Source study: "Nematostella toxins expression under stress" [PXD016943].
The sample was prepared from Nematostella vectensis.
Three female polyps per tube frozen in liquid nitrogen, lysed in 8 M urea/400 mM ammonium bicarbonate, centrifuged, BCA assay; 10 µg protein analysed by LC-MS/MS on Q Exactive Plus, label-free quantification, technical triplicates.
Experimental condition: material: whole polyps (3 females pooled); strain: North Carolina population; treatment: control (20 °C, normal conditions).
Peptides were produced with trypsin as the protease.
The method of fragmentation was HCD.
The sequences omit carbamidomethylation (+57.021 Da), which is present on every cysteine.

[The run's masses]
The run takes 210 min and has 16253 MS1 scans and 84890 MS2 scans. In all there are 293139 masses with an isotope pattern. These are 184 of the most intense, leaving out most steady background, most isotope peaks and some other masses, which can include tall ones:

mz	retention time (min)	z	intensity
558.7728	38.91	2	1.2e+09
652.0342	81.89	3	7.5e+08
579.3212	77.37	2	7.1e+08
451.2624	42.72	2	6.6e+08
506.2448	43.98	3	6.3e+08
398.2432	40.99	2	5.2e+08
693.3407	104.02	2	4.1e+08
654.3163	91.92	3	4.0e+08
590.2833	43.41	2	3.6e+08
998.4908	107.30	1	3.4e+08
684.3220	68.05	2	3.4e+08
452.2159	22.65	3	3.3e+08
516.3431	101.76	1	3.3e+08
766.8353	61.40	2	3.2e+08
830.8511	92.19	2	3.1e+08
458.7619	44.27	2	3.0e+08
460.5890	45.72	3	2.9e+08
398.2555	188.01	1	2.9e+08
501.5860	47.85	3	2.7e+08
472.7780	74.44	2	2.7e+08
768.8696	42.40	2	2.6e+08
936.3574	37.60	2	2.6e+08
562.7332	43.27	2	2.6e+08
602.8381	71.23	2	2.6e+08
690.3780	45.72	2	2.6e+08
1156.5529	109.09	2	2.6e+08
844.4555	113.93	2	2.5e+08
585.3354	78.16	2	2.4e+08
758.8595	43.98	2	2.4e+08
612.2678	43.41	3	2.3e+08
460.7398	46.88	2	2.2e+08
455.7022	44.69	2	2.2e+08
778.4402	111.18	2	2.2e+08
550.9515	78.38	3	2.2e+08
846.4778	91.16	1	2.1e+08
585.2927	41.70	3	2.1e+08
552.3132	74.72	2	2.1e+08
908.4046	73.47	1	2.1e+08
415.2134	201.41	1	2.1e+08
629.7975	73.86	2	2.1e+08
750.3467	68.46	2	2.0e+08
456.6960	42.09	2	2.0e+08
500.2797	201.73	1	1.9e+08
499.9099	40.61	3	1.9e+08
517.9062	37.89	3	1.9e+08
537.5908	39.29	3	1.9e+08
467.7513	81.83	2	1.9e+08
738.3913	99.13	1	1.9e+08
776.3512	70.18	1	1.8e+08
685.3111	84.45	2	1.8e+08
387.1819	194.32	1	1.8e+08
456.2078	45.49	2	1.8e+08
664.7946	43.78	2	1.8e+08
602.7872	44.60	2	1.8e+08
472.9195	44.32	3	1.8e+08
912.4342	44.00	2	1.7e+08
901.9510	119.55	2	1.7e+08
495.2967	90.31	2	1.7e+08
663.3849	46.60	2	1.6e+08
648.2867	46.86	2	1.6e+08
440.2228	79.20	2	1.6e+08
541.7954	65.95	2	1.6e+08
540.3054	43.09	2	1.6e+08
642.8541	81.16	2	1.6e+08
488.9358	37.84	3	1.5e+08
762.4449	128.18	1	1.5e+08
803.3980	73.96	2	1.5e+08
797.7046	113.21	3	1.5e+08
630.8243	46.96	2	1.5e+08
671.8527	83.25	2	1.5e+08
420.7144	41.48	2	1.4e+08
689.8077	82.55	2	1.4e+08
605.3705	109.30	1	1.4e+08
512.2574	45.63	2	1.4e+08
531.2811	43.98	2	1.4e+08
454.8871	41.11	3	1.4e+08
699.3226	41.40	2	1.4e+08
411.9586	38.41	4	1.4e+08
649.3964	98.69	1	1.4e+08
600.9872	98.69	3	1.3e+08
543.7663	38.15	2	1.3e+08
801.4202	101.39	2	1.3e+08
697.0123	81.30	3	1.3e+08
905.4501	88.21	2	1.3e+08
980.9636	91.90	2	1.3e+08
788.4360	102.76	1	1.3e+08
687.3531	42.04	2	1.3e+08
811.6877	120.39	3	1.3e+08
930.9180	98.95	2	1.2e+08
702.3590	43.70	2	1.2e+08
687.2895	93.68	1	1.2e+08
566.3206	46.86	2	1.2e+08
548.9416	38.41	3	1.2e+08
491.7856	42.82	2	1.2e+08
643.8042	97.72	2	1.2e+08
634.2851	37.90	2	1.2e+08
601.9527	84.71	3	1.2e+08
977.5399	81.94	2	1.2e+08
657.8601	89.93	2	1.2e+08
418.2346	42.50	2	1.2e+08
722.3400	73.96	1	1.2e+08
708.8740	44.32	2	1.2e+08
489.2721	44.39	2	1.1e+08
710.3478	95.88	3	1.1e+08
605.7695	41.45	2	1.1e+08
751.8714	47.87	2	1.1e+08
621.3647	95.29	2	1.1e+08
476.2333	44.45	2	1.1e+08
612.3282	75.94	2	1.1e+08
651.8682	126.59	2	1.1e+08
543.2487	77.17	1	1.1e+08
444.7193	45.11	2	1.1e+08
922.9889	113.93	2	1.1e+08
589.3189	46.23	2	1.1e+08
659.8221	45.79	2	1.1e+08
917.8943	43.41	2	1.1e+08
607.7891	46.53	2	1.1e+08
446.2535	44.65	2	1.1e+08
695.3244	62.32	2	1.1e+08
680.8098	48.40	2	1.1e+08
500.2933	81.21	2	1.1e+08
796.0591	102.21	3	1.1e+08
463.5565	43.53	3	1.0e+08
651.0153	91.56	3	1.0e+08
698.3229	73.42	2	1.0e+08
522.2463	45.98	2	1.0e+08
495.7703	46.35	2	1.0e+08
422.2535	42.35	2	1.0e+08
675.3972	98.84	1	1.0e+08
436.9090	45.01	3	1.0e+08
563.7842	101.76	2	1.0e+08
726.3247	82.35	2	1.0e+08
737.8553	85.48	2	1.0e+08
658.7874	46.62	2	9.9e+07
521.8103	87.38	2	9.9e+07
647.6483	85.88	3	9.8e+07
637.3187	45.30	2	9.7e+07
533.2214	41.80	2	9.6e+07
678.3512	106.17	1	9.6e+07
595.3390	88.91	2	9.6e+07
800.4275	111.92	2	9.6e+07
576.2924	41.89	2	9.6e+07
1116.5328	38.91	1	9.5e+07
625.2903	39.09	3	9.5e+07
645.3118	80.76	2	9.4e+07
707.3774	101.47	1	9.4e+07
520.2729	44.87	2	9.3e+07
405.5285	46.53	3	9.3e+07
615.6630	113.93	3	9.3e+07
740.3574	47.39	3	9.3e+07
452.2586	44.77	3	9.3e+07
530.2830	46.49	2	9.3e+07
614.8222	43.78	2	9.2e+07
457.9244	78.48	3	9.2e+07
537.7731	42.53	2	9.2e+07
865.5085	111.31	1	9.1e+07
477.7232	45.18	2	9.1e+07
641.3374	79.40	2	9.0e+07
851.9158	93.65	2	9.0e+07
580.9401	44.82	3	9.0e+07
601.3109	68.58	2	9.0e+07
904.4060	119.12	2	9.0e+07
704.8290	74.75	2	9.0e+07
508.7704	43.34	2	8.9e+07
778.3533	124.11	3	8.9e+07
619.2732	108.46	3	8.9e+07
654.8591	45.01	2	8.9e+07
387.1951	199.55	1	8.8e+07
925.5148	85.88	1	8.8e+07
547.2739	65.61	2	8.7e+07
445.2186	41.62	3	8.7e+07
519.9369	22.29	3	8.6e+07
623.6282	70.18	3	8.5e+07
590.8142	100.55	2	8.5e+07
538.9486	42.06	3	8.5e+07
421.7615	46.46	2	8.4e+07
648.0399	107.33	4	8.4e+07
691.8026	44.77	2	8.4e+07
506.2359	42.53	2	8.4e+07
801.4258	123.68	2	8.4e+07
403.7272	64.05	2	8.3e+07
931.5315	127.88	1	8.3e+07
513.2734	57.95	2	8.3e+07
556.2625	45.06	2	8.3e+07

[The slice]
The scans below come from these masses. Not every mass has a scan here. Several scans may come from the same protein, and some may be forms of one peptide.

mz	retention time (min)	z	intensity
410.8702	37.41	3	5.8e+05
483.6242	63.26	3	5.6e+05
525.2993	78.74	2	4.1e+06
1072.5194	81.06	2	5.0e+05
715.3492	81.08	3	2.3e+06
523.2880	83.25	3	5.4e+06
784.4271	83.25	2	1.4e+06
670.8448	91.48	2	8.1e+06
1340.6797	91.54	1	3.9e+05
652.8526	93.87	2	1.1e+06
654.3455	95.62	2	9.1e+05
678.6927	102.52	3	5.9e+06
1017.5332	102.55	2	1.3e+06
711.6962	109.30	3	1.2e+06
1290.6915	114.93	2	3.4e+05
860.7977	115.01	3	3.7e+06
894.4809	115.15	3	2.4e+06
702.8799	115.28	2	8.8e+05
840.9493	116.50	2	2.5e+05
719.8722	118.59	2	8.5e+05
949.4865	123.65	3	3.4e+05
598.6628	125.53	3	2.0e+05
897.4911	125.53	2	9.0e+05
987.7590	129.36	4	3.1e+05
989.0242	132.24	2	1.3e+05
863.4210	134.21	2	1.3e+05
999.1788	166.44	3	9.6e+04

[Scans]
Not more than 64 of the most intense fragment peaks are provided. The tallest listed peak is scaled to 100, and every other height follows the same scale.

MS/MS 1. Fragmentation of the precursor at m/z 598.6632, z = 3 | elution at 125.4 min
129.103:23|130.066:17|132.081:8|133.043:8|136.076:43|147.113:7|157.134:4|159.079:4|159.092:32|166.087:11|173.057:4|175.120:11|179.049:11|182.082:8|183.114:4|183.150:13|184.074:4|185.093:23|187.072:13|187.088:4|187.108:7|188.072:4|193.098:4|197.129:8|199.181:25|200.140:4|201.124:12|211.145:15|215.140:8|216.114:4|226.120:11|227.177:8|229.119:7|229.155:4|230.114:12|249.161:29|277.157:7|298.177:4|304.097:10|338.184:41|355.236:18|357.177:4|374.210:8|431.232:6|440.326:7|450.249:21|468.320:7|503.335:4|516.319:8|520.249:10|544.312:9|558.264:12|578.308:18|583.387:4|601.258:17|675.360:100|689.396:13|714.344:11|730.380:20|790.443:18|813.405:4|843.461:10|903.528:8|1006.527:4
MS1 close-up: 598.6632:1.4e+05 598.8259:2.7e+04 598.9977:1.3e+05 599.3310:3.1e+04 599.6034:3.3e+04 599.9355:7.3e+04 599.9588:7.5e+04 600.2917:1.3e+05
What it could be:
* LYPLYGLGEIPQGFAR (strong, 90%)
Peak annotations: 136.076 Y immonium; 175.120 y(1); 249.161 a(2); 277.157 b(2); 338.184 y(6)²⁺; 357.177 internal-GLGE; 374.210 b(3); 431.232 internal-PLYG; 450.249 y(4); 544.312 internal-PLYGL; 578.308 y(5); 675.360 y(6); 1006.527 b(9)

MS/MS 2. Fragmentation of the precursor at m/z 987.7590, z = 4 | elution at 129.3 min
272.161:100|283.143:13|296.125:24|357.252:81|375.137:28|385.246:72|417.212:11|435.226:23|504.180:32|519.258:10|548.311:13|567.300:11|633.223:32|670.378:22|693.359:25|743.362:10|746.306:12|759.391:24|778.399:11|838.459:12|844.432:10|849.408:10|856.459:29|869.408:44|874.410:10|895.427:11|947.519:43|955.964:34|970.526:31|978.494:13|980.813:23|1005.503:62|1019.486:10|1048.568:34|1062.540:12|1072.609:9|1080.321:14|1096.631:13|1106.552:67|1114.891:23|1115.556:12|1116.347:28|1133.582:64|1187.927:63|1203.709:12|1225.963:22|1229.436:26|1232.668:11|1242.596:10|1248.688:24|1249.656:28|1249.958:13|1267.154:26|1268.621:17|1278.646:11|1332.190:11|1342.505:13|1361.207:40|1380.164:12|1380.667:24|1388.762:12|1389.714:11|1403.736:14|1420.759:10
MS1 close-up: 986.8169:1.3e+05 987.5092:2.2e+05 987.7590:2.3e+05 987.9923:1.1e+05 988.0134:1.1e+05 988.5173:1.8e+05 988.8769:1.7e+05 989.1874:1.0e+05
What it could be:
* LSAIYGGTYMLDKPIEAIVYDDEGVVKGVTSQGETAR as its M+2 isotope (strong, 90%)
Peak annotations: 272.161 b(3); 357.252 a(4); 385.246 b(4); 435.226 internal-SAIY; 548.311 b(5); 567.300 y(11)²⁺; 759.391 y(15)²⁺; 849.408 y(8); 955.964 y(18)²⁺; 1005.503 y(10); 1133.582 y(11); 1187.927 y(33)³⁺; 1232.668 y(12); 1267.154 y(24)²⁺; 1388.762 y(14)

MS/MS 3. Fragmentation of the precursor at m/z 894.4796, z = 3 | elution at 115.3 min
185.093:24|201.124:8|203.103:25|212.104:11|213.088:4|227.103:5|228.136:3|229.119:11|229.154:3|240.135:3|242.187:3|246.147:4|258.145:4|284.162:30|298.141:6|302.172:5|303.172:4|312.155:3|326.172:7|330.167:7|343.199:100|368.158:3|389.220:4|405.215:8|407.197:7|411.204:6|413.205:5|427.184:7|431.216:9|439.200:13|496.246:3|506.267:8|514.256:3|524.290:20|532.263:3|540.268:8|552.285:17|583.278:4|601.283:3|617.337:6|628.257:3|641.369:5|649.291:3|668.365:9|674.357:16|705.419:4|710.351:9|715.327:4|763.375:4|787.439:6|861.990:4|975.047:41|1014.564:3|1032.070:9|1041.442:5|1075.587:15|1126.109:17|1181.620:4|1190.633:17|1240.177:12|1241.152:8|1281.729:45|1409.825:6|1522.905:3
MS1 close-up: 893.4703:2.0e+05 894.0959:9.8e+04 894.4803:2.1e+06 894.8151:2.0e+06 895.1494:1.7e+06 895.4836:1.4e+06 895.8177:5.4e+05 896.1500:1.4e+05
What it could be:
* TTVETSNPEAELKPGLNLLGPIMEK (very strong, 99%)
Peak annotations: 185.093 b(2)-H2O; 201.124 internal-TV; 203.103 b(2); 212.104 internal-NP; 227.103 internal-PE; 228.136 internal-LN; 229.119 internal-VE; 242.187 internal-LK; 258.145 y(2)-H2O; 284.162 b(3)-H2O; 298.141 internal-PEA; 302.172 b(3); 312.155 internal-TVE-H2O; 330.167 internal-TVE; 407.197 y(3); 413.205 b(4)-H2O; 427.184 internal-PEAE; 431.216 b(4); 514.256 b(5)-H2O; 532.263 b(5); 540.268 internal-PEAEL; 601.283 b(6)-H2O; 617.337 y(5); 641.369 y(12)²⁺; 668.365 internal-PEAELK; 674.357 y(6); 705.419 y(13)²⁺; 715.327 b(7)-H2O; 787.439 y(7); 861.990 y(16)²⁺; 975.047 y(18)²⁺; 1014.564 y(9); 1032.070 y(19)²⁺; 1075.587 y(20)²⁺; 1126.109 y(21)²⁺; 1181.620 y(22)-H2O²⁺; 1190.633 y(22)²⁺; 1240.177 y(23)²⁺; 1281.729 y(12); 1409.825 y(13); 1522.905 y(14)

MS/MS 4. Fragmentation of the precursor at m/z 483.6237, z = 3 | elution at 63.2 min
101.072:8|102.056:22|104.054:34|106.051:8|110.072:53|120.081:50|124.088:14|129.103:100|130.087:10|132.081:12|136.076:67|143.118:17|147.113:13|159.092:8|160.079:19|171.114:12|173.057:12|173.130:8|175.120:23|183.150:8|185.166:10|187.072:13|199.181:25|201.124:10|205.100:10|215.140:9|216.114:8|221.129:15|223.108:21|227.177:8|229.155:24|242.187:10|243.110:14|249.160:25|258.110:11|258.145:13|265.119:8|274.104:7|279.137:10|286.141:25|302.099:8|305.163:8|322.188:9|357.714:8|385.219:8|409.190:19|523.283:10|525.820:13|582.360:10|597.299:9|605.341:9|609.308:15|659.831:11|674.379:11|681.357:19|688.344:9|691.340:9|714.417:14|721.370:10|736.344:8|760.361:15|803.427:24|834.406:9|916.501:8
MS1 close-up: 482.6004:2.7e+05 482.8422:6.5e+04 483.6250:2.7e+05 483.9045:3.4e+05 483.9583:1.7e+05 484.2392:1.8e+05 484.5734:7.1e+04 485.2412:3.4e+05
What it could be:
* DGLIIKKPEIVHS (moderate, 70%)
Peak annotations: 102.056 E immonium; 106.051 y(1); 110.072 H immonium; 173.057 b(2); 243.110 y(2); 258.145 a(3); 286.141 b(3); 525.820 y(9)²⁺; 582.360 y(10)²⁺; 681.357 y(6)

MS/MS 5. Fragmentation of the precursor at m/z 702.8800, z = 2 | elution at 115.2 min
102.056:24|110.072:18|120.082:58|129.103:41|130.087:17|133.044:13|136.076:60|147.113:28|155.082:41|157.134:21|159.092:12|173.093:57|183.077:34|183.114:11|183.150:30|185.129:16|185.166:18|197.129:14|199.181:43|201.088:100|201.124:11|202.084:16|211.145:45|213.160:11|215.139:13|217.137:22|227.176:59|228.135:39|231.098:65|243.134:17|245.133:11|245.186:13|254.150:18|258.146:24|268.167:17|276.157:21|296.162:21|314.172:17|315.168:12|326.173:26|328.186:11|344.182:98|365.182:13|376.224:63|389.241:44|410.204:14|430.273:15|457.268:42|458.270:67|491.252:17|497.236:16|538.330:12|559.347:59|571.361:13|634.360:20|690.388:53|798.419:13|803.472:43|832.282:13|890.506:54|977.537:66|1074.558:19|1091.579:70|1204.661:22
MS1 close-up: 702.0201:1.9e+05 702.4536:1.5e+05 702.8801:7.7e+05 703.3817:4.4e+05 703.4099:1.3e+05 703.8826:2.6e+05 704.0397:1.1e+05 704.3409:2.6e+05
What it could be:
* EALNSSLMGLLEK (very strong, 99%)
Peak annotations: 102.056 a(1); 129.103 y(1)-H2O; 130.087 y(1)-NH3; 147.113 y(1); 157.134 internal-AL-CO; 173.093 a(2); 183.077 b(2)-H2O; 183.114 internal-SL-H2O; 185.129 internal-AL; 199.181 internal-LL-CO; 201.088 b(2); 201.124 internal-SL; 202.084 internal-NS; 215.139 internal-LE-CO; 217.137 internal-LM-CO; 227.176 internal-LL; 228.135 internal-LN; 243.134 internal-LE; 245.133 internal-LM; 258.146 y(2)-H2O; 276.157 y(2); 296.162 b(3)-H2O; 314.172 b(3); 315.168 internal-LNS; 389.241 y(3); 410.204 b(4)-H2O; 497.236 b(5)-H2O; 559.347 y(5); 690.388 y(6); 803.472 y(7); 890.506 y(8); 977.537 y(9); 1074.558 y(10)-NH3; 1091.579 y(10); 1204.661 y(11)

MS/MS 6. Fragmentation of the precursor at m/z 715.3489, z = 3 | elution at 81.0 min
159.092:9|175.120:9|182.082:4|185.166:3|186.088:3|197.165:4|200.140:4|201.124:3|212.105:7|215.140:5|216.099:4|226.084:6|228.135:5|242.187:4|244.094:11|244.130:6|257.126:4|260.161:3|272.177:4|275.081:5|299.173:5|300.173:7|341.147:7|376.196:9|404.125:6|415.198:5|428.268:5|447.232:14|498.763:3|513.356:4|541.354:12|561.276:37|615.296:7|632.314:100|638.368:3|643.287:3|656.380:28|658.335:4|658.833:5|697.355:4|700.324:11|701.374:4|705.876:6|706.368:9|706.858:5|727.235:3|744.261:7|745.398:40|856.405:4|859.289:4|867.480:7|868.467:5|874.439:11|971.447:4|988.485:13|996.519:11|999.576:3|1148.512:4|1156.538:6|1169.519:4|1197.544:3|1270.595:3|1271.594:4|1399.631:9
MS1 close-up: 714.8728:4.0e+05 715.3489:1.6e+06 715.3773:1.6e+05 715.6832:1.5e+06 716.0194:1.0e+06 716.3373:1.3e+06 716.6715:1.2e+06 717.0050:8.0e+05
What it could be:
* KIWLDPNECNEIANANSR (very strong, 99%)
Peak annotations: 159.092 W immonium; 175.120 y(1); 186.088 internal-AN; 212.105 internal-PN; 216.099 internal-NE-CO; 226.084 internal-NE-H2O; 242.187 b(2); 244.094 internal-NE; 257.126 internal-ANA; 272.177 internal-IW-CO; 275.081 internal-CN; 299.173 internal-IAN; 300.173 internal-IW; 341.147 internal-PNE; 376.196 y(3); 404.125 internal-NEC; 415.198 internal-WLD; 428.268 b(3); 447.232 y(4); 498.763 b(8)²⁺; 513.356 a(4); 541.354 b(4); 561.276 y(5); 632.314 y(6); 638.368 b(5)-H2O; 656.380 b(5); 700.324 b(11)²⁺; 744.261 internal-PNECNE; 745.398 y(7); 867.480 b(7); 874.439 y(8); 988.485 y(9); 996.519 b(8); 1148.512 y(10); 1270.595 b(10); 1271.594 b(10) isotope; 1399.631 b(11)

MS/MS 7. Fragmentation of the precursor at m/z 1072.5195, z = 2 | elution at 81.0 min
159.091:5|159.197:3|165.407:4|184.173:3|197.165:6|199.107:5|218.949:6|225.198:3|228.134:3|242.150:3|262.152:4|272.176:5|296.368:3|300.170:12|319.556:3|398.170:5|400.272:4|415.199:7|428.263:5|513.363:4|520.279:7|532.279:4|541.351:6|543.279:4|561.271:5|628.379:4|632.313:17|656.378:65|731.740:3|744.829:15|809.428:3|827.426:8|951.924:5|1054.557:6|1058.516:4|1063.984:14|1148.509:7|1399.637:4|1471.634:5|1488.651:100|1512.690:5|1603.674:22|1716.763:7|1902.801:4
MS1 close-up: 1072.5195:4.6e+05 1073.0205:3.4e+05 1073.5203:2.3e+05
Same neutral mass as scan 6, at another charge and at about the same time. The peaks in common include that scan's b(3), b(4), b(5), b(11), y(5), y(6) and y(10).
What it could be:
* KIWLDPNECNEIANANSR (very strong, 99%)
Peak annotations: 159.091 W immonium; 262.152 y(2); 272.176 internal-IW-CO; 300.170 internal-IW; 400.272 a(3); 415.199 internal-WLD; 428.263 b(3); 541.351 b(4); 561.271 y(5); 628.379 a(5); 632.313 y(6); 656.378 b(5); 744.829 y(13)²⁺; 951.924 y(16)²⁺; 1148.509 y(10); 1399.637 b(11); 1471.634 y(13)-NH3; 1488.651 y(13); 1603.674 y(14); 1716.763 y(15)

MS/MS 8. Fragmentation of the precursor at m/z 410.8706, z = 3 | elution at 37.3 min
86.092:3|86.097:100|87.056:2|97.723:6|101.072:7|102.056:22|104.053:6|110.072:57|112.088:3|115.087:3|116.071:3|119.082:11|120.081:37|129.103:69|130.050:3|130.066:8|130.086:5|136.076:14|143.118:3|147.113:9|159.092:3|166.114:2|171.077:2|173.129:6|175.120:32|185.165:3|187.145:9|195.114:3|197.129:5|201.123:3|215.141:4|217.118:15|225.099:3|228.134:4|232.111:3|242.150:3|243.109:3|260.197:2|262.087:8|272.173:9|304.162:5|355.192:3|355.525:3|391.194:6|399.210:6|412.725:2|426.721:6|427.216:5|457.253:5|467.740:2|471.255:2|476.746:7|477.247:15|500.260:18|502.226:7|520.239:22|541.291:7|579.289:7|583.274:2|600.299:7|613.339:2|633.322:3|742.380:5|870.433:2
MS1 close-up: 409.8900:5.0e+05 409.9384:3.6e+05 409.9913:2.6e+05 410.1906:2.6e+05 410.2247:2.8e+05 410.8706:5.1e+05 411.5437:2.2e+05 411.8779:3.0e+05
What it could be:
* TCVQEITSHR (very strong, 99%)
Peak annotations: 86.097 L/I immonium; 101.072 Q immonium; 102.056 E immonium; 110.072 H immonium; 112.088 R-NH3 immonium; 175.120 y(1); 187.145 internal-IT-CO; 197.129 internal-IT-H2O; 215.141 internal-IT; 225.099 internal-SH; 228.134 internal-VQ; 262.087 b(2); 399.210 y(3); 426.721 y(7)-H2O²⁺; 427.216 y(7)-NH3²⁺; 476.746 y(8)-NH3²⁺; 500.260 y(4); 520.239 b(9)-NH3²⁺; 613.339 y(5); 742.380 y(6); 870.433 y(7)

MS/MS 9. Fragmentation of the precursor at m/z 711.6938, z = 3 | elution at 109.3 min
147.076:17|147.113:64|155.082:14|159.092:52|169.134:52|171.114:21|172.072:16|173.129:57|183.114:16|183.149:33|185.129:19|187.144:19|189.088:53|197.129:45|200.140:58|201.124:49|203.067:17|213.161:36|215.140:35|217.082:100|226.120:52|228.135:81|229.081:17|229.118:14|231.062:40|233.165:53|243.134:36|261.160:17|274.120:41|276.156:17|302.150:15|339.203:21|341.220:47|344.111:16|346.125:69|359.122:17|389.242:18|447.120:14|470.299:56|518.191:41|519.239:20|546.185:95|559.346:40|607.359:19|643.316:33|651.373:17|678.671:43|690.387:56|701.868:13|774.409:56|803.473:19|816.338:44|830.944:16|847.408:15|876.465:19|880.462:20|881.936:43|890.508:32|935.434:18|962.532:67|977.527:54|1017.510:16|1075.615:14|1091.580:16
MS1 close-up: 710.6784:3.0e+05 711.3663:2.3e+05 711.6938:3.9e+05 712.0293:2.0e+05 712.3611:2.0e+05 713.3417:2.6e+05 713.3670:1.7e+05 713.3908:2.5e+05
Compared with scan 5, this peptide measures about 728.31 Da heavier. Shared peaks include scan 5's y(1), y(2), y(3), y(5), y(6), y(7), y(8) and y(10).
What it could be:
* VPCDEKEALNSSLMGLLEK (very strong, 99%)
Peak annotations: 147.113 y(1); 169.134 a(2); 197.129 b(2); 276.156 y(2); 389.242 y(3); 559.346 y(5); 678.671 y(18)³⁺; 690.387 y(6); 803.473 y(7); 890.508 y(8); 1017.510 y(18)²⁺; 1091.580 y(10)

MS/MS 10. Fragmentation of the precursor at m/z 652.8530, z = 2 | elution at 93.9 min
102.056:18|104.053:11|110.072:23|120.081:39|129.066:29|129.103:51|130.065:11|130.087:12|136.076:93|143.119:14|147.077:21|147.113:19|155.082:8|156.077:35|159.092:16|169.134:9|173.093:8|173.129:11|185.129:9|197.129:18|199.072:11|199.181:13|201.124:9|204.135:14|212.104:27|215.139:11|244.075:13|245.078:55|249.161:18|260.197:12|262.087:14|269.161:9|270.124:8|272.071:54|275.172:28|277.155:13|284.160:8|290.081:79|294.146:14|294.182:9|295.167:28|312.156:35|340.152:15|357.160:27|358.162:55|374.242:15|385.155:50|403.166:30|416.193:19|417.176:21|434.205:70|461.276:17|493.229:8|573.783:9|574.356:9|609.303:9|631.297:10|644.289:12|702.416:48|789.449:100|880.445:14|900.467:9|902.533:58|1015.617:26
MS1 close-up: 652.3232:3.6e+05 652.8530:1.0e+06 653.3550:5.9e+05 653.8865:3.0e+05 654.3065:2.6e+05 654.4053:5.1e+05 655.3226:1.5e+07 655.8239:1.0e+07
What it could be:
* ECILSGALSVAGK (very strong, 99%)
Peak annotations: 102.056 a(1); 129.103 y(1)-H2O; 130.087 y(1)-NH3; 147.113 y(1); 204.135 y(2); 262.087 a(2); 272.071 b(2)-H2O; 275.172 y(3); 290.081 b(2); 374.242 y(4); 385.155 b(3)-H2O; 403.166 b(3); 461.276 y(5); 574.356 y(6); 702.416 y(8); 789.449 y(9); 902.533 y(10); 1015.617 y(11)

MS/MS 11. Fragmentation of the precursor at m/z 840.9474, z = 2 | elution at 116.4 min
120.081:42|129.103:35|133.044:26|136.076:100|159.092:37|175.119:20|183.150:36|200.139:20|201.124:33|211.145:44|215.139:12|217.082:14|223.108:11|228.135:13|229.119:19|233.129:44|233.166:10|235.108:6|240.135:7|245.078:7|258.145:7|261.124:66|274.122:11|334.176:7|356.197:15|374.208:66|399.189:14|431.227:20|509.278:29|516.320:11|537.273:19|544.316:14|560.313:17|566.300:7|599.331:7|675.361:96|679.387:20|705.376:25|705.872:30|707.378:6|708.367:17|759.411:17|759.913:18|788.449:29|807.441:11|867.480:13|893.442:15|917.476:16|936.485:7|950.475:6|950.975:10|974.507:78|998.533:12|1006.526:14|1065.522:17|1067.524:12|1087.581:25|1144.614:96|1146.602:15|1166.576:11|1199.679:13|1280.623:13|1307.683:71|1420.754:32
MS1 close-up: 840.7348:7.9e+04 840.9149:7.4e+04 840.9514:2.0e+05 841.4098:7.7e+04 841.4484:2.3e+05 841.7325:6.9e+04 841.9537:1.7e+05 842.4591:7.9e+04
Relative to scan 1, this peptide measures about 113.09 Da lighter. Recurring here: that scan's y(1) and y(6). Moved by the same mass: scan 1's b(3) to 261.124 (b(2) here), b(9) to 893.442 (b(8) here).
What it could be:
* YPLYGLGEIPQGFAR (very strong, 99%)
Peak annotations: 120.081 F immonium; 136.076 Y immonium; 175.119 y(1); 183.150 internal-PL-CO; 211.145 internal-PL; 228.135 internal-GLG; 233.129 a(2); 261.124 b(2); 334.176 internal-LYG; 356.197 b(3)-H2O; 374.208 b(3); 431.227 internal-PLYG; 509.278 a(4); 537.273 b(4); 544.316 internal-PLYGL; 675.361 y(6); 679.387 a(6); 707.378 b(6); 759.411 y(14)²⁺; 759.913 y(14)²⁺ isotope; 788.449 y(7); 893.442 b(8); 974.507 y(9); 1006.526 b(9); 1144.614 y(11); 1307.683 y(12); 1420.754 y(13)

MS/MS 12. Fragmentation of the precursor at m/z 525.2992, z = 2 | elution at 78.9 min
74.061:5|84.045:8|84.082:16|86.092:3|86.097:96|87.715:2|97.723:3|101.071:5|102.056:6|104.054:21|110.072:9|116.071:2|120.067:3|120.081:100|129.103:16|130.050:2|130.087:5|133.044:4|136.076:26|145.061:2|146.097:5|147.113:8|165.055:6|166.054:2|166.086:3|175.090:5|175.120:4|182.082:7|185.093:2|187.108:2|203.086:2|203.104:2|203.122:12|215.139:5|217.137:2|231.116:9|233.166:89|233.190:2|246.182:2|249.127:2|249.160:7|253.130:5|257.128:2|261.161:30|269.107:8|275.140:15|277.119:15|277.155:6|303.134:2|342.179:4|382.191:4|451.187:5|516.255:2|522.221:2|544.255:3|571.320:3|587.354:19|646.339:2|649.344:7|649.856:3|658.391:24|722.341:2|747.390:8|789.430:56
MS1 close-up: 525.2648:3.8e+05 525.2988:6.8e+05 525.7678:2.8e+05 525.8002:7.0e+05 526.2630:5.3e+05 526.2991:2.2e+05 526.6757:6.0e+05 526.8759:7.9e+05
What it could be:
* FIMAGGNLVK (very strong, 98%)
Peak annotations: 84.082 K-NH3 immonium; 86.097 L/I immonium; 104.054 M immonium; 120.081 F immonium; 129.103 y(1)-H2O; 130.087 y(1)-NH3; 147.113 y(1); 175.090 internal-MA-CO; 203.086 internal-MA; 233.166 a(2); 246.182 y(2); 261.161 b(2); 342.179 internal-GGNL; 587.354 y(6); 658.391 y(7); 789.430 y(8)

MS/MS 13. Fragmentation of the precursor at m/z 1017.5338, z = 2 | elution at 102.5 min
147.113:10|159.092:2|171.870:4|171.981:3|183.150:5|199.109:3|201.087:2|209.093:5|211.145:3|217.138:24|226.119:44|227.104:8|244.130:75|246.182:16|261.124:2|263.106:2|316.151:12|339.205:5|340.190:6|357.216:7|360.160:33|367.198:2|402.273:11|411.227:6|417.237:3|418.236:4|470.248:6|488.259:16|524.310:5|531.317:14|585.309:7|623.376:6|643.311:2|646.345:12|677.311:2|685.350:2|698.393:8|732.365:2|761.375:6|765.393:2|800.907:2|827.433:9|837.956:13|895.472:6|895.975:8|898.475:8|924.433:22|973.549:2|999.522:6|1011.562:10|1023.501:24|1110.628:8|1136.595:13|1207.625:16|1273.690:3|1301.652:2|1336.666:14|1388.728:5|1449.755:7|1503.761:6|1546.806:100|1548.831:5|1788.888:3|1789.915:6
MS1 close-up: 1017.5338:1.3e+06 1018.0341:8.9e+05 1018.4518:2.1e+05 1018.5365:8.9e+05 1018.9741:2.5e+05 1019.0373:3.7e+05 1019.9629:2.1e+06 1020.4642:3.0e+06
What it could be:
* MLDKPIEAIVYDDEGVVK (very strong, 99%)
Peak annotations: 147.113 y(1); 183.150 internal-PI-CO; 201.087 internal-EA; 211.145 internal-PI; 217.138 a(2); 244.130 internal-DK; 246.182 y(2); 340.190 internal-PIE; 357.216 internal-LDK; 360.160 b(3); 402.273 y(4); 411.227 internal-PIEA; 470.248 b(4)-H2O; 488.259 b(4); 524.310 internal-PIEAI; 531.317 y(5); 585.309 b(5); 623.376 internal-PIEAIV; 646.345 y(6); 698.393 b(6); 761.375 y(7); 765.393 y(14)-NH3²⁺; 827.433 b(7); 837.956 y(15)²⁺; 895.472 y(16)²⁺; 895.975 y(16)²⁺ isotope; 898.475 b(8); 924.433 y(8); 1011.562 b(9); 1023.501 y(9); 1110.628 b(10); 1136.595 y(10); 1207.625 y(11); 1273.690 b(11); 1336.666 y(12); 1388.728 b(12); 1449.755 y(13); 1503.761 b(13); 1546.806 y(14); 1788.888 b(16); 1789.915 y(16)

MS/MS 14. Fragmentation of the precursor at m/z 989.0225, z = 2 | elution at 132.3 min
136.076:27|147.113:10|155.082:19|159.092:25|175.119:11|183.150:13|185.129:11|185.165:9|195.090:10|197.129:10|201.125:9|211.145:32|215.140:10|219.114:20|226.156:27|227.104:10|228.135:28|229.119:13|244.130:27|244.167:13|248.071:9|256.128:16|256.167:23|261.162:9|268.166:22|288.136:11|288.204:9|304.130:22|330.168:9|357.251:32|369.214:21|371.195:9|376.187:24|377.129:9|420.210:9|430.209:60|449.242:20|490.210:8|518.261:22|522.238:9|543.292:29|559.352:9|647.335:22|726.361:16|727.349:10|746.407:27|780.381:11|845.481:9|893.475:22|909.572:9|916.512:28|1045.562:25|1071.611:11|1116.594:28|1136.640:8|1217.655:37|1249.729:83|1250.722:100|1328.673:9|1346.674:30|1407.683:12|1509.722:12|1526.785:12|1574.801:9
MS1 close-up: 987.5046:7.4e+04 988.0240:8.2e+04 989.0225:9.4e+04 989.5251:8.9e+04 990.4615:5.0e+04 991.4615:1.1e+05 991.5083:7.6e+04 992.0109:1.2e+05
What it could be:
* AAIFDLETAEAVVNLDSAK (very strong, 99%)
Peak annotations: 147.113 y(1); 201.125 y(2)-NH3; 256.167 b(3); 371.195 internal-AEAV; 376.187 internal-IFD; 420.210 y(4); 518.261 b(5); 647.335 y(6); 746.407 y(7); 845.481 y(8); 916.512 y(9); 1045.562 y(10); 1116.594 y(11); 1217.655 y(12); 1328.673 y(13)-H2O; 1346.674 y(13); 1574.801 y(15)

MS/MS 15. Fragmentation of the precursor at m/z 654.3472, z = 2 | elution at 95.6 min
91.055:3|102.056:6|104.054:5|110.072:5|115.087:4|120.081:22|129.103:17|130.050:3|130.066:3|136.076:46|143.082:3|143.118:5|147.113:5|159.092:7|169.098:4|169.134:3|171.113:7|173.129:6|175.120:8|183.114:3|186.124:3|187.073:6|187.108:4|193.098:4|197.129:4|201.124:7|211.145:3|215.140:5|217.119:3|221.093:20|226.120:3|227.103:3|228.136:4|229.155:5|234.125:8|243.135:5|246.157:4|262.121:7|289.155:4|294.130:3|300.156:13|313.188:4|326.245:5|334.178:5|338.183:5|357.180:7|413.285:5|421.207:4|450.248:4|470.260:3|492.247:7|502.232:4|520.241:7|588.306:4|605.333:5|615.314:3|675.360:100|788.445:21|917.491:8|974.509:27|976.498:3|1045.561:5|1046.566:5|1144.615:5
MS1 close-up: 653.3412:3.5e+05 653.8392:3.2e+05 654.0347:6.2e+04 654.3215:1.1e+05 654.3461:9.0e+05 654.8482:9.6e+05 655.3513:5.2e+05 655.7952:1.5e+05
Relative to scan 11, the neutral mass is about 373.20 Da lighter. Shared peaks include scan 11's y(1), y(6), y(7), y(9) and y(11). Moved by the same mass: scan 11's b(6) to 334.178 (b(3) here), b(8) to 520.241 (b(5) here).
What it could be:
* YGLGEIPQGFAR (very strong, 99%)
Peak annotations: 102.056 E immonium; 120.081 F immonium; 136.076 Y immonium; 143.118 internal-GL-CO; 171.113 internal-GL; 175.120 y(1); 187.073 internal-GE; 193.098 a(2); 211.145 internal-IP; 215.140 internal-EI-CO; 221.093 b(2); 226.120 internal-PQ; 228.136 internal-GLG; 243.135 internal-EI; 246.157 y(2); 300.156 internal-LGE; 334.178 b(3); 338.183 y(6)²⁺; 357.180 internal-GLGE; 450.248 y(4); 492.247 a(5); 502.232 b(5)-H2O; 520.241 b(5); 615.314 b(6)-H2O; 675.360 y(6); 788.445 y(7); 917.491 y(8); 974.509 y(9); 1144.615 y(11)

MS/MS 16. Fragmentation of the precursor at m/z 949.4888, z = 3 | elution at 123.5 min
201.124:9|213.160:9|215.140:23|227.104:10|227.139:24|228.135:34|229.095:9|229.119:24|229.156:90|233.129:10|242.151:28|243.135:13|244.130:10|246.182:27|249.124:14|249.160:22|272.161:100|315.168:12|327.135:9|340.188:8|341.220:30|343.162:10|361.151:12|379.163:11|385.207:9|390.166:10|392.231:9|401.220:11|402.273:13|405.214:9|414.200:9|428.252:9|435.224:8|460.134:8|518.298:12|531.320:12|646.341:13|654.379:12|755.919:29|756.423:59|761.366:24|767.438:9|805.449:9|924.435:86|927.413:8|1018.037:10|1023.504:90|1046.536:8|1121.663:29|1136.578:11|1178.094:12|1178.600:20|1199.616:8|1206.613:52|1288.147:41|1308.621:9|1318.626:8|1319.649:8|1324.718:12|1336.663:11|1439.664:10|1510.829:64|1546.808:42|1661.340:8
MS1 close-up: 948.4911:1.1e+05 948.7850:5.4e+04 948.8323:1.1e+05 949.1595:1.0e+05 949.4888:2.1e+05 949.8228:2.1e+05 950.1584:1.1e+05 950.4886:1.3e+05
Relative to scan 13, this peptide measures about 812.39 Da heavier. The peaks in common include that scan's y(5), y(6), y(7), y(8), y(9), y(10), y(12) and y(14).
What it could be:
* SAIYGGTYMLDKPIEAIVYDDEGVVK (very strong, 99%)
Peak annotations: 201.124 internal-LD-CO; 213.160 internal-IV; 215.140 internal-IE-CO; 229.119 internal-LD; 229.156 y(2)-NH3; 243.135 internal-IE; 244.130 internal-DK; 246.182 y(2); 272.161 b(3); 340.188 internal-PIE; 379.163 internal-YGGT; 385.207 internal-EGVV; 402.273 y(4); 405.214 internal-AIYG; 435.224 b(4); 531.320 y(5); 646.341 y(6); 761.366 y(7); 924.435 y(8); 1023.504 y(9); 1136.578 y(10); 1178.094 y(21)²⁺; 1178.600 y(21)²⁺ isotope; 1206.613 y(22)²⁺; 1288.147 y(23)²⁺; 1319.649 y(12)-NH3; 1336.663 y(12); 1546.808 y(14)

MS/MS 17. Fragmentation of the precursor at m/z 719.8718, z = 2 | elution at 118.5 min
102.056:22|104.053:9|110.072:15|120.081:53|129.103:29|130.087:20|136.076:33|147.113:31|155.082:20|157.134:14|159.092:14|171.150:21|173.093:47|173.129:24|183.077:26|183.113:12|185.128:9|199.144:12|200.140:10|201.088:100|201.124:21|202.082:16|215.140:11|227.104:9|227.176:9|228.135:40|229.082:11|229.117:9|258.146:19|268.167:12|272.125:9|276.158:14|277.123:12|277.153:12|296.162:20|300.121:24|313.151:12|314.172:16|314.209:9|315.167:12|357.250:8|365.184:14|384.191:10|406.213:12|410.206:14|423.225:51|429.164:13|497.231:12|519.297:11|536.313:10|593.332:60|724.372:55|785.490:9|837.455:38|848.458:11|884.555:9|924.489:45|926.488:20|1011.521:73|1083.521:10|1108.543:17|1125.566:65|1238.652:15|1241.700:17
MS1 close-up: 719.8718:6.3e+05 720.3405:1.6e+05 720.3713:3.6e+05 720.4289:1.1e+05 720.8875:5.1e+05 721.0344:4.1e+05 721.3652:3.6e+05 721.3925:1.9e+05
What it could be:
* EALNSSLMGIFEK (very strong, 99%)
Peak annotations: 102.056 a(1); 104.053 M immonium; 120.081 F immonium; 129.103 y(1)-H2O; 130.087 y(1)-NH3; 147.113 y(1); 157.134 internal-AL-CO; 173.093 a(2); 173.129 internal-SL-CO; 183.077 b(2)-H2O; 183.113 internal-SL-H2O; 185.128 internal-AL; 200.140 internal-LN-CO; 201.088 b(2); 201.124 internal-SL; 202.082 internal-NS; 228.135 internal-LN; 258.146 y(2)-H2O; 276.158 y(2); 296.162 b(3)-H2O; 314.172 b(3); 315.167 internal-LNS; 410.206 b(4)-H2O; 423.225 y(3); 536.313 y(4); 593.332 y(5); 724.372 y(6); 837.455 y(7); 924.489 y(8); 1011.521 y(9); 1108.543 y(10)-NH3; 1125.566 y(10); 1238.652 y(11)

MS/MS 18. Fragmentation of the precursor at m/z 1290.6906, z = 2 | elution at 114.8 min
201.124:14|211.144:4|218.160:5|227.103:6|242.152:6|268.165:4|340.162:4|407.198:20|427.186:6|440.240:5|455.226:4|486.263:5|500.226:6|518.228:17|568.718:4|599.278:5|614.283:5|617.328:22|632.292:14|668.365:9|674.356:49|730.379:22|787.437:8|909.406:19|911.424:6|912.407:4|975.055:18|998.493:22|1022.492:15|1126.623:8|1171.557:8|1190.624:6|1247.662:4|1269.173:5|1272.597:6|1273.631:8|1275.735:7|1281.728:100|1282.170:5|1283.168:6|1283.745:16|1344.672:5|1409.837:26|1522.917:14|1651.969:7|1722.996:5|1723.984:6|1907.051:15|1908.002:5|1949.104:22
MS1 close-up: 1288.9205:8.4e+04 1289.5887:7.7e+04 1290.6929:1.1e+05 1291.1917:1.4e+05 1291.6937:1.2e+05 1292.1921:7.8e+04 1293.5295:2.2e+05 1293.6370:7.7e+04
Against scan 3, this peptide measures about 101.05 Da lighter. The peaks in common include that scan's y(5), y(6), y(7), y(12), y(13), y(14), y(18)²⁺ and y(22)²⁺. Moved by the same mass: that scan's b(3) to 201.124 (b(2) here).
What it could be:
* TVETSNPEAELKPGLNLLGPIMEK (strong, 90%)
Peak annotations: 201.124 b(2); 211.144 internal-PI; 227.103 internal-PE; 268.165 internal-PGL; 407.198 y(3); 427.186 internal-PEAE; 500.226 b(5)-H2O; 614.283 b(6)-H2O; 617.328 y(5); 632.292 b(6); 668.365 internal-PEAELK; 674.356 y(6); 787.437 y(7); 911.424 b(9)-H2O; 912.407 b(9)-NH3; 975.055 y(18)²⁺; 1171.557 b(11); 1190.624 y(22)²⁺; 1281.728 y(12); 1282.170 prec-NH3²⁺; 1409.837 y(13); 1522.917 y(14); 1651.969 y(15); 1722.996 y(16); 1723.984 y(16) isotope; 1907.051 b(18); 1949.104 y(18)

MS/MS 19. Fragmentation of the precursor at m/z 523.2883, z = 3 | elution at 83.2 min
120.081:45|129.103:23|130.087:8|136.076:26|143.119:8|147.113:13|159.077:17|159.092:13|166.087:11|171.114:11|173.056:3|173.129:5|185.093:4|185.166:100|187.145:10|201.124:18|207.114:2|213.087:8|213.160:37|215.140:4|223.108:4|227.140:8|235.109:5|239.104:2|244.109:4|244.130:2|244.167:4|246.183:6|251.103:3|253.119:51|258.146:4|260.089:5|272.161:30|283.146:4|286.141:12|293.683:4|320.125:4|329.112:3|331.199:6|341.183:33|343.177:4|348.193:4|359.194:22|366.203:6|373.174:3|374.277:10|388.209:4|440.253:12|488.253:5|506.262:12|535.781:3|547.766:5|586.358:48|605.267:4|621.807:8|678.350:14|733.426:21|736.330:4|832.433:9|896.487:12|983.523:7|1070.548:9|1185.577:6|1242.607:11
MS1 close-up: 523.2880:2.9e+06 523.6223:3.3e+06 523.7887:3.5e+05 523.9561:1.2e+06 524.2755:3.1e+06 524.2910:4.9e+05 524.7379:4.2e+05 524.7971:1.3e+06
What it could be:
* IVLGDSSYFPDKVK (very strong, 99%)
Peak annotations: 120.081 F immonium; 129.103 y(1)-H2O; 130.087 y(1)-NH3; 136.076 Y immonium; 143.119 internal-LG-CO; 147.113 y(1); 171.114 internal-LG; 173.056 internal-GD; 185.093 internal-PD-CO; 185.166 a(2); 213.087 internal-PD; 213.160 b(2); 223.108 internal-SY-CO; 244.130 internal-DK; 246.183 y(2); 251.103 internal-SY; 260.089 internal-GDS; 286.141 internal-LGD; 293.683 y(5)²⁺; 341.183 internal-PDK; 373.174 internal-LGDS; 374.277 y(3); 440.253 internal-PDKV; 488.253 internal-FPDK; 535.781 y(9)²⁺; 586.358 y(5); 621.807 y(11)²⁺; 678.350 y(12)²⁺; 733.426 y(6); 896.487 y(7); 983.523 y(8); 1070.548 y(9); 1185.577 y(10); 1242.607 y(11)

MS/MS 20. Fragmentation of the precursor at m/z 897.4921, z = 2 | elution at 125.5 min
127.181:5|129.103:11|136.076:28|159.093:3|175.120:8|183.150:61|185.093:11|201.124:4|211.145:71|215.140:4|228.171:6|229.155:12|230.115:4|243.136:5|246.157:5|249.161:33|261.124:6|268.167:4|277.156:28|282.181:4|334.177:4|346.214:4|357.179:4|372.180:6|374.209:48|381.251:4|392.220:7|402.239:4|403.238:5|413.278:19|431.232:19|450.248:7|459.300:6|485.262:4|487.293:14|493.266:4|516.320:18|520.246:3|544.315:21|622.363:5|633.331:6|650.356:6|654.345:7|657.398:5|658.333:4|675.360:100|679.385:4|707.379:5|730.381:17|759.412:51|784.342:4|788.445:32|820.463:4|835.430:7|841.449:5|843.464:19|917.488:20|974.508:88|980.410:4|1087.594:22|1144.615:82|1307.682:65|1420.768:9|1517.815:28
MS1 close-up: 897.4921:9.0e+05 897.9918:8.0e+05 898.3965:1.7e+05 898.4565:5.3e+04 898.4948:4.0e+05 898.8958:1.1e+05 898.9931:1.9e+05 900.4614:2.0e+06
Same neutral mass as scan 1, in a different charge state and at about the same time. Shared peaks include scan 1's b(2), b(3), y(1), y(4) and y(6).
What it could be:
* LYPLYGLGEIPQGFAR (very strong, 99%)
Peak annotations: 136.076 Y immonium; 175.120 y(1); 183.150 internal-PL-CO; 211.145 internal-PL; 215.140 internal-EI-CO; 243.136 internal-EI; 246.157 y(2); 249.161 a(2); 261.124 internal-YP; 277.156 b(2); 334.177 internal-LYG; 346.214 a(3); 357.179 internal-GLGE; 374.209 b(3); 431.232 internal-PLYG; 450.248 y(4); 459.300 a(4); 487.293 b(4); 544.315 internal-PLYGL; 622.363 a(5); 650.356 b(5); 654.345 y(12)²⁺; 658.333 y(6)-NH3; 675.360 y(6); 679.385 a(6); 707.379 b(6); 759.412 y(14)²⁺; 788.445 y(7); 820.463 b(7); 917.488 y(8); 974.508 y(9); 1087.594 y(10); 1144.615 y(11); 1307.682 y(12); 1420.768 y(13); 1517.815 y(14)

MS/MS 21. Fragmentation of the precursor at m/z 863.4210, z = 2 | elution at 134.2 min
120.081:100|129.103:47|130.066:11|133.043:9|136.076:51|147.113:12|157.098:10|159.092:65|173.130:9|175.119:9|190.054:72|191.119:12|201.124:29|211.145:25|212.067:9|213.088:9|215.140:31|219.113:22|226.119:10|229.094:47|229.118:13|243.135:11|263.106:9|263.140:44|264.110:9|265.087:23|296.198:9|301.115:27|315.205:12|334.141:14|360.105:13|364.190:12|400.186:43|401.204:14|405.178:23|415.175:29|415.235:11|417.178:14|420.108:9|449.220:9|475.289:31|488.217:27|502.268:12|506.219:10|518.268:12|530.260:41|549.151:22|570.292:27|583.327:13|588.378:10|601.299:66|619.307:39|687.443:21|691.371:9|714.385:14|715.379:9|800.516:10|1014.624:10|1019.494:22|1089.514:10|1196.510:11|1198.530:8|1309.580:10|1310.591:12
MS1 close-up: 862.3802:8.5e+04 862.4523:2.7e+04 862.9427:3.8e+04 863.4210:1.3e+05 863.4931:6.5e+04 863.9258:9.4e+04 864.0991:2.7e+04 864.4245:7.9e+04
What it could be:
* (ac)-M(ox)DDEYDVIVLGTGLK (very strong, 99%)
Peak annotations: 129.103 y(1)-H2O; 136.076 Y immonium; 147.113 y(1); 190.054 b(1); 420.108 b(3); 475.289 y(5); 549.151 b(4); 588.378 y(6); 687.443 y(7); 1014.624 y(10)

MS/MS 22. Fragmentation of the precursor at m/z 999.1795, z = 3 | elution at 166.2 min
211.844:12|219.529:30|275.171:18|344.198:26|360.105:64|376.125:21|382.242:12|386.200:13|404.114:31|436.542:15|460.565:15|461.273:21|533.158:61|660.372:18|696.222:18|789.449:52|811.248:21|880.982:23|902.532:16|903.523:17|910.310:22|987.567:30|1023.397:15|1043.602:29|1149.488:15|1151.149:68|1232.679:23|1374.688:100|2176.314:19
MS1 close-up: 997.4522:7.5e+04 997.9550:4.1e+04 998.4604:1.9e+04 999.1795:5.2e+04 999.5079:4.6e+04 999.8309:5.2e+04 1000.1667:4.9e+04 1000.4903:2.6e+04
Relative to scan 10, the neutral mass is about 1690.83 Da heavier. Recurring here: scan 10's y(3), y(5), y(9) and y(10).
What it could be:
* (ac)-MDDEYDVIVLGTGLKECILSGALSVAGK (strong, 90%)
Peak annotations: 275.171 y(3); 360.105 internal-DDE; 404.114 b(3); 461.273 y(5); 533.158 b(4); 696.222 b(5); 789.449 y(9); 811.248 b(6); 880.982 y(18)²⁺; 902.532 y(10); 910.310 b(7); 1023.397 b(8); 1043.602 y(21)²⁺

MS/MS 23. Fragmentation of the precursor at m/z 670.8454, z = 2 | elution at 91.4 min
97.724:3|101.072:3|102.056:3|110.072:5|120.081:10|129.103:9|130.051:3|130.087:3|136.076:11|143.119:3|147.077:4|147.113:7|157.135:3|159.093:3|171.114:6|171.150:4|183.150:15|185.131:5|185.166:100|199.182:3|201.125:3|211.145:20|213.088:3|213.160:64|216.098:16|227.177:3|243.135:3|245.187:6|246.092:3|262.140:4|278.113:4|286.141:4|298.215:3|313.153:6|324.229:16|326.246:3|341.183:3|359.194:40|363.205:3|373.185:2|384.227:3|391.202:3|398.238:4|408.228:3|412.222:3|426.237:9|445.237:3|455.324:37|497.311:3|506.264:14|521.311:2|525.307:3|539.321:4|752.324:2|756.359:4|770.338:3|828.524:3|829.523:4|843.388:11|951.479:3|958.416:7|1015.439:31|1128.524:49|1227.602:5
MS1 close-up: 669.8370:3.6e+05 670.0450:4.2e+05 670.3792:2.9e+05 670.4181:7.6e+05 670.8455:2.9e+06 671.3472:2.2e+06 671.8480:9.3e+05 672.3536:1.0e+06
Relative to scan 19, the neutral mass is about 227.17 Da lighter. The peaks in common include scan 19's b(2) and y(1). Shifted by that mass: that scan's y(5) to 359.194 (y(3) here), y(6) to 506.264 (y(4) here), y(8) to 756.359 (y(6) here), y(9) to 843.388 (y(7) here), y(10) to 958.416 (y(8) here).
What it could be:
* IVLGDSSYFPDK (very strong, 99%)
Peak annotations: 120.081 F immonium; 129.103 y(1)-H2O; 130.087 y(1)-NH3; 136.076 Y immonium; 143.119 internal-LG-CO; 147.113 y(1); 171.114 internal-LG; 185.166 a(2); 213.088 internal-PD; 213.160 b(2); 262.140 y(2); 286.141 internal-LGD; 326.246 b(3); 341.183 y(3)-H2O; 359.194 y(3); 506.264 y(4); 756.359 y(6); 843.388 y(7); 958.416 y(8); 1015.439 y(9); 1128.524 y(10); 1227.602 y(11)

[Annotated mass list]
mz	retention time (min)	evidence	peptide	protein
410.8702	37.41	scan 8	TCVQEITSHR	Striatin N-terminal domain-containing protein (A7RJ76)
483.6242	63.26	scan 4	DGLIIKKPEIVHS (uncertain)	Ribosomal protein L19 (A7T1P0), if the peptide is right
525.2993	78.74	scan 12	FIMAGGNLVK	Rab GDP dissociation inhibitor (A7RW44)
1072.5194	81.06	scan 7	KIWLDPNECNEIANANSR	Ribosomal protein L19 (A7T1P0)
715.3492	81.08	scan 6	KIWLDPNECNEIANANSR	Ribosomal protein L19 (A7T1P0)
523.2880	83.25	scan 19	IVLGDSSYFPDKVK	Rab GDP dissociation inhibitor (A7RW44)
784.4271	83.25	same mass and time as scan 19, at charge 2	IVLGDSSYFPDKVK	Rab GDP dissociation inhibitor (A7RW44)
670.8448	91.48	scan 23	IVLGDSSYFPDK	Rab GDP dissociation inhibitor (A7RW44)
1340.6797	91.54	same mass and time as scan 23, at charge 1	IVLGDSSYFPDK	Rab GDP dissociation inhibitor (A7RW44)
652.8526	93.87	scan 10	ECILSGALSVAGK	Rab GDP dissociation inhibitor (A7RW44)
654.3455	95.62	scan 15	YGLGEIPQGFAR	Rab GDP dissociation inhibitor (A7RW44)
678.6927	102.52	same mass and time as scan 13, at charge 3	MLDKPIEAIVYDDEGVVK	Rab GDP dissociation inhibitor (A7RW44)
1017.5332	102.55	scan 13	MLDKPIEAIVYDDEGVVK	Rab GDP dissociation inhibitor (A7RW44)
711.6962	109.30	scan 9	VPCDEKEALNSSLMGLLEK	Rab GDP dissociation inhibitor (A7RW44)
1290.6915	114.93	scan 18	TVETSNPEAELKPGLNLLGPIMEK	Rab GDP dissociation inhibitor (A7RW44)
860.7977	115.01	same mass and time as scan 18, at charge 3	TVETSNPEAELKPGLNLLGPIMEK	Rab GDP dissociation inhibitor (A7RW44)
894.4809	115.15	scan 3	TTVETSNPEAELKPGLNLLGPIMEK	Rab GDP dissociation inhibitor (A7RW44)
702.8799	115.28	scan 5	EALNSSLMGLLEK	Rab GDP dissociation inhibitor (A7RW44)
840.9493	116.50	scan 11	YPLYGLGEIPQGFAR	Rab GDP dissociation inhibitor (A7RW44)
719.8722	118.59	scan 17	EALNSSLMGIFEK	a variant or close relative of Rab GDP dissociation inhibitor (A7RW44)
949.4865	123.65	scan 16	SAIYGGTYMLDKPIEAIVYDDEGVVK	Rab GDP dissociation inhibitor (A7RW44)
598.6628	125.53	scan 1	LYPLYGLGEIPQGFAR	Rab GDP dissociation inhibitor (A7RW44)
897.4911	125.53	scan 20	LYPLYGLGEIPQGFAR	Rab GDP dissociation inhibitor (A7RW44)
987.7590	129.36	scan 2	LSAIYGGTYMLDKPIEAIVYDDEGVVKGVTSQGETAR as its M+2 isotope	Rab GDP dissociation inhibitor (A7RW44)
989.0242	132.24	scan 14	AAIFDLETAEAVVNLDSAK	Striatin N-terminal domain-containing protein (A7RJ76)
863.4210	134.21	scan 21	(ac)-M(ox)DDEYDVIVLGTGLK	Rab GDP dissociation inhibitor (A7RW44)
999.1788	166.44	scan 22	(ac)-MDDEYDVIVLGTGLKECILSGALSVAGK	Rab GDP dissociation inhibitor (A7RW44)

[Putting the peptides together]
- Scans 1, 2, 3, 5, 9, 10, 11, 12, 13, 15, 16, 17, 18, 19, 20, 21, 22 and 23: 17 peptides of Rab GDP dissociation inhibitor (NEMVEDRAFT_v1g163393, A7RW44) or of its close relatives.
- Scans 8 and 14: 2 peptides of Striatin N-terminal domain-containing protein (NEMVEDRAFT_v1g83462, A7RJ76). These scans cover residues 519-537 and 618-627 of its 659 residues.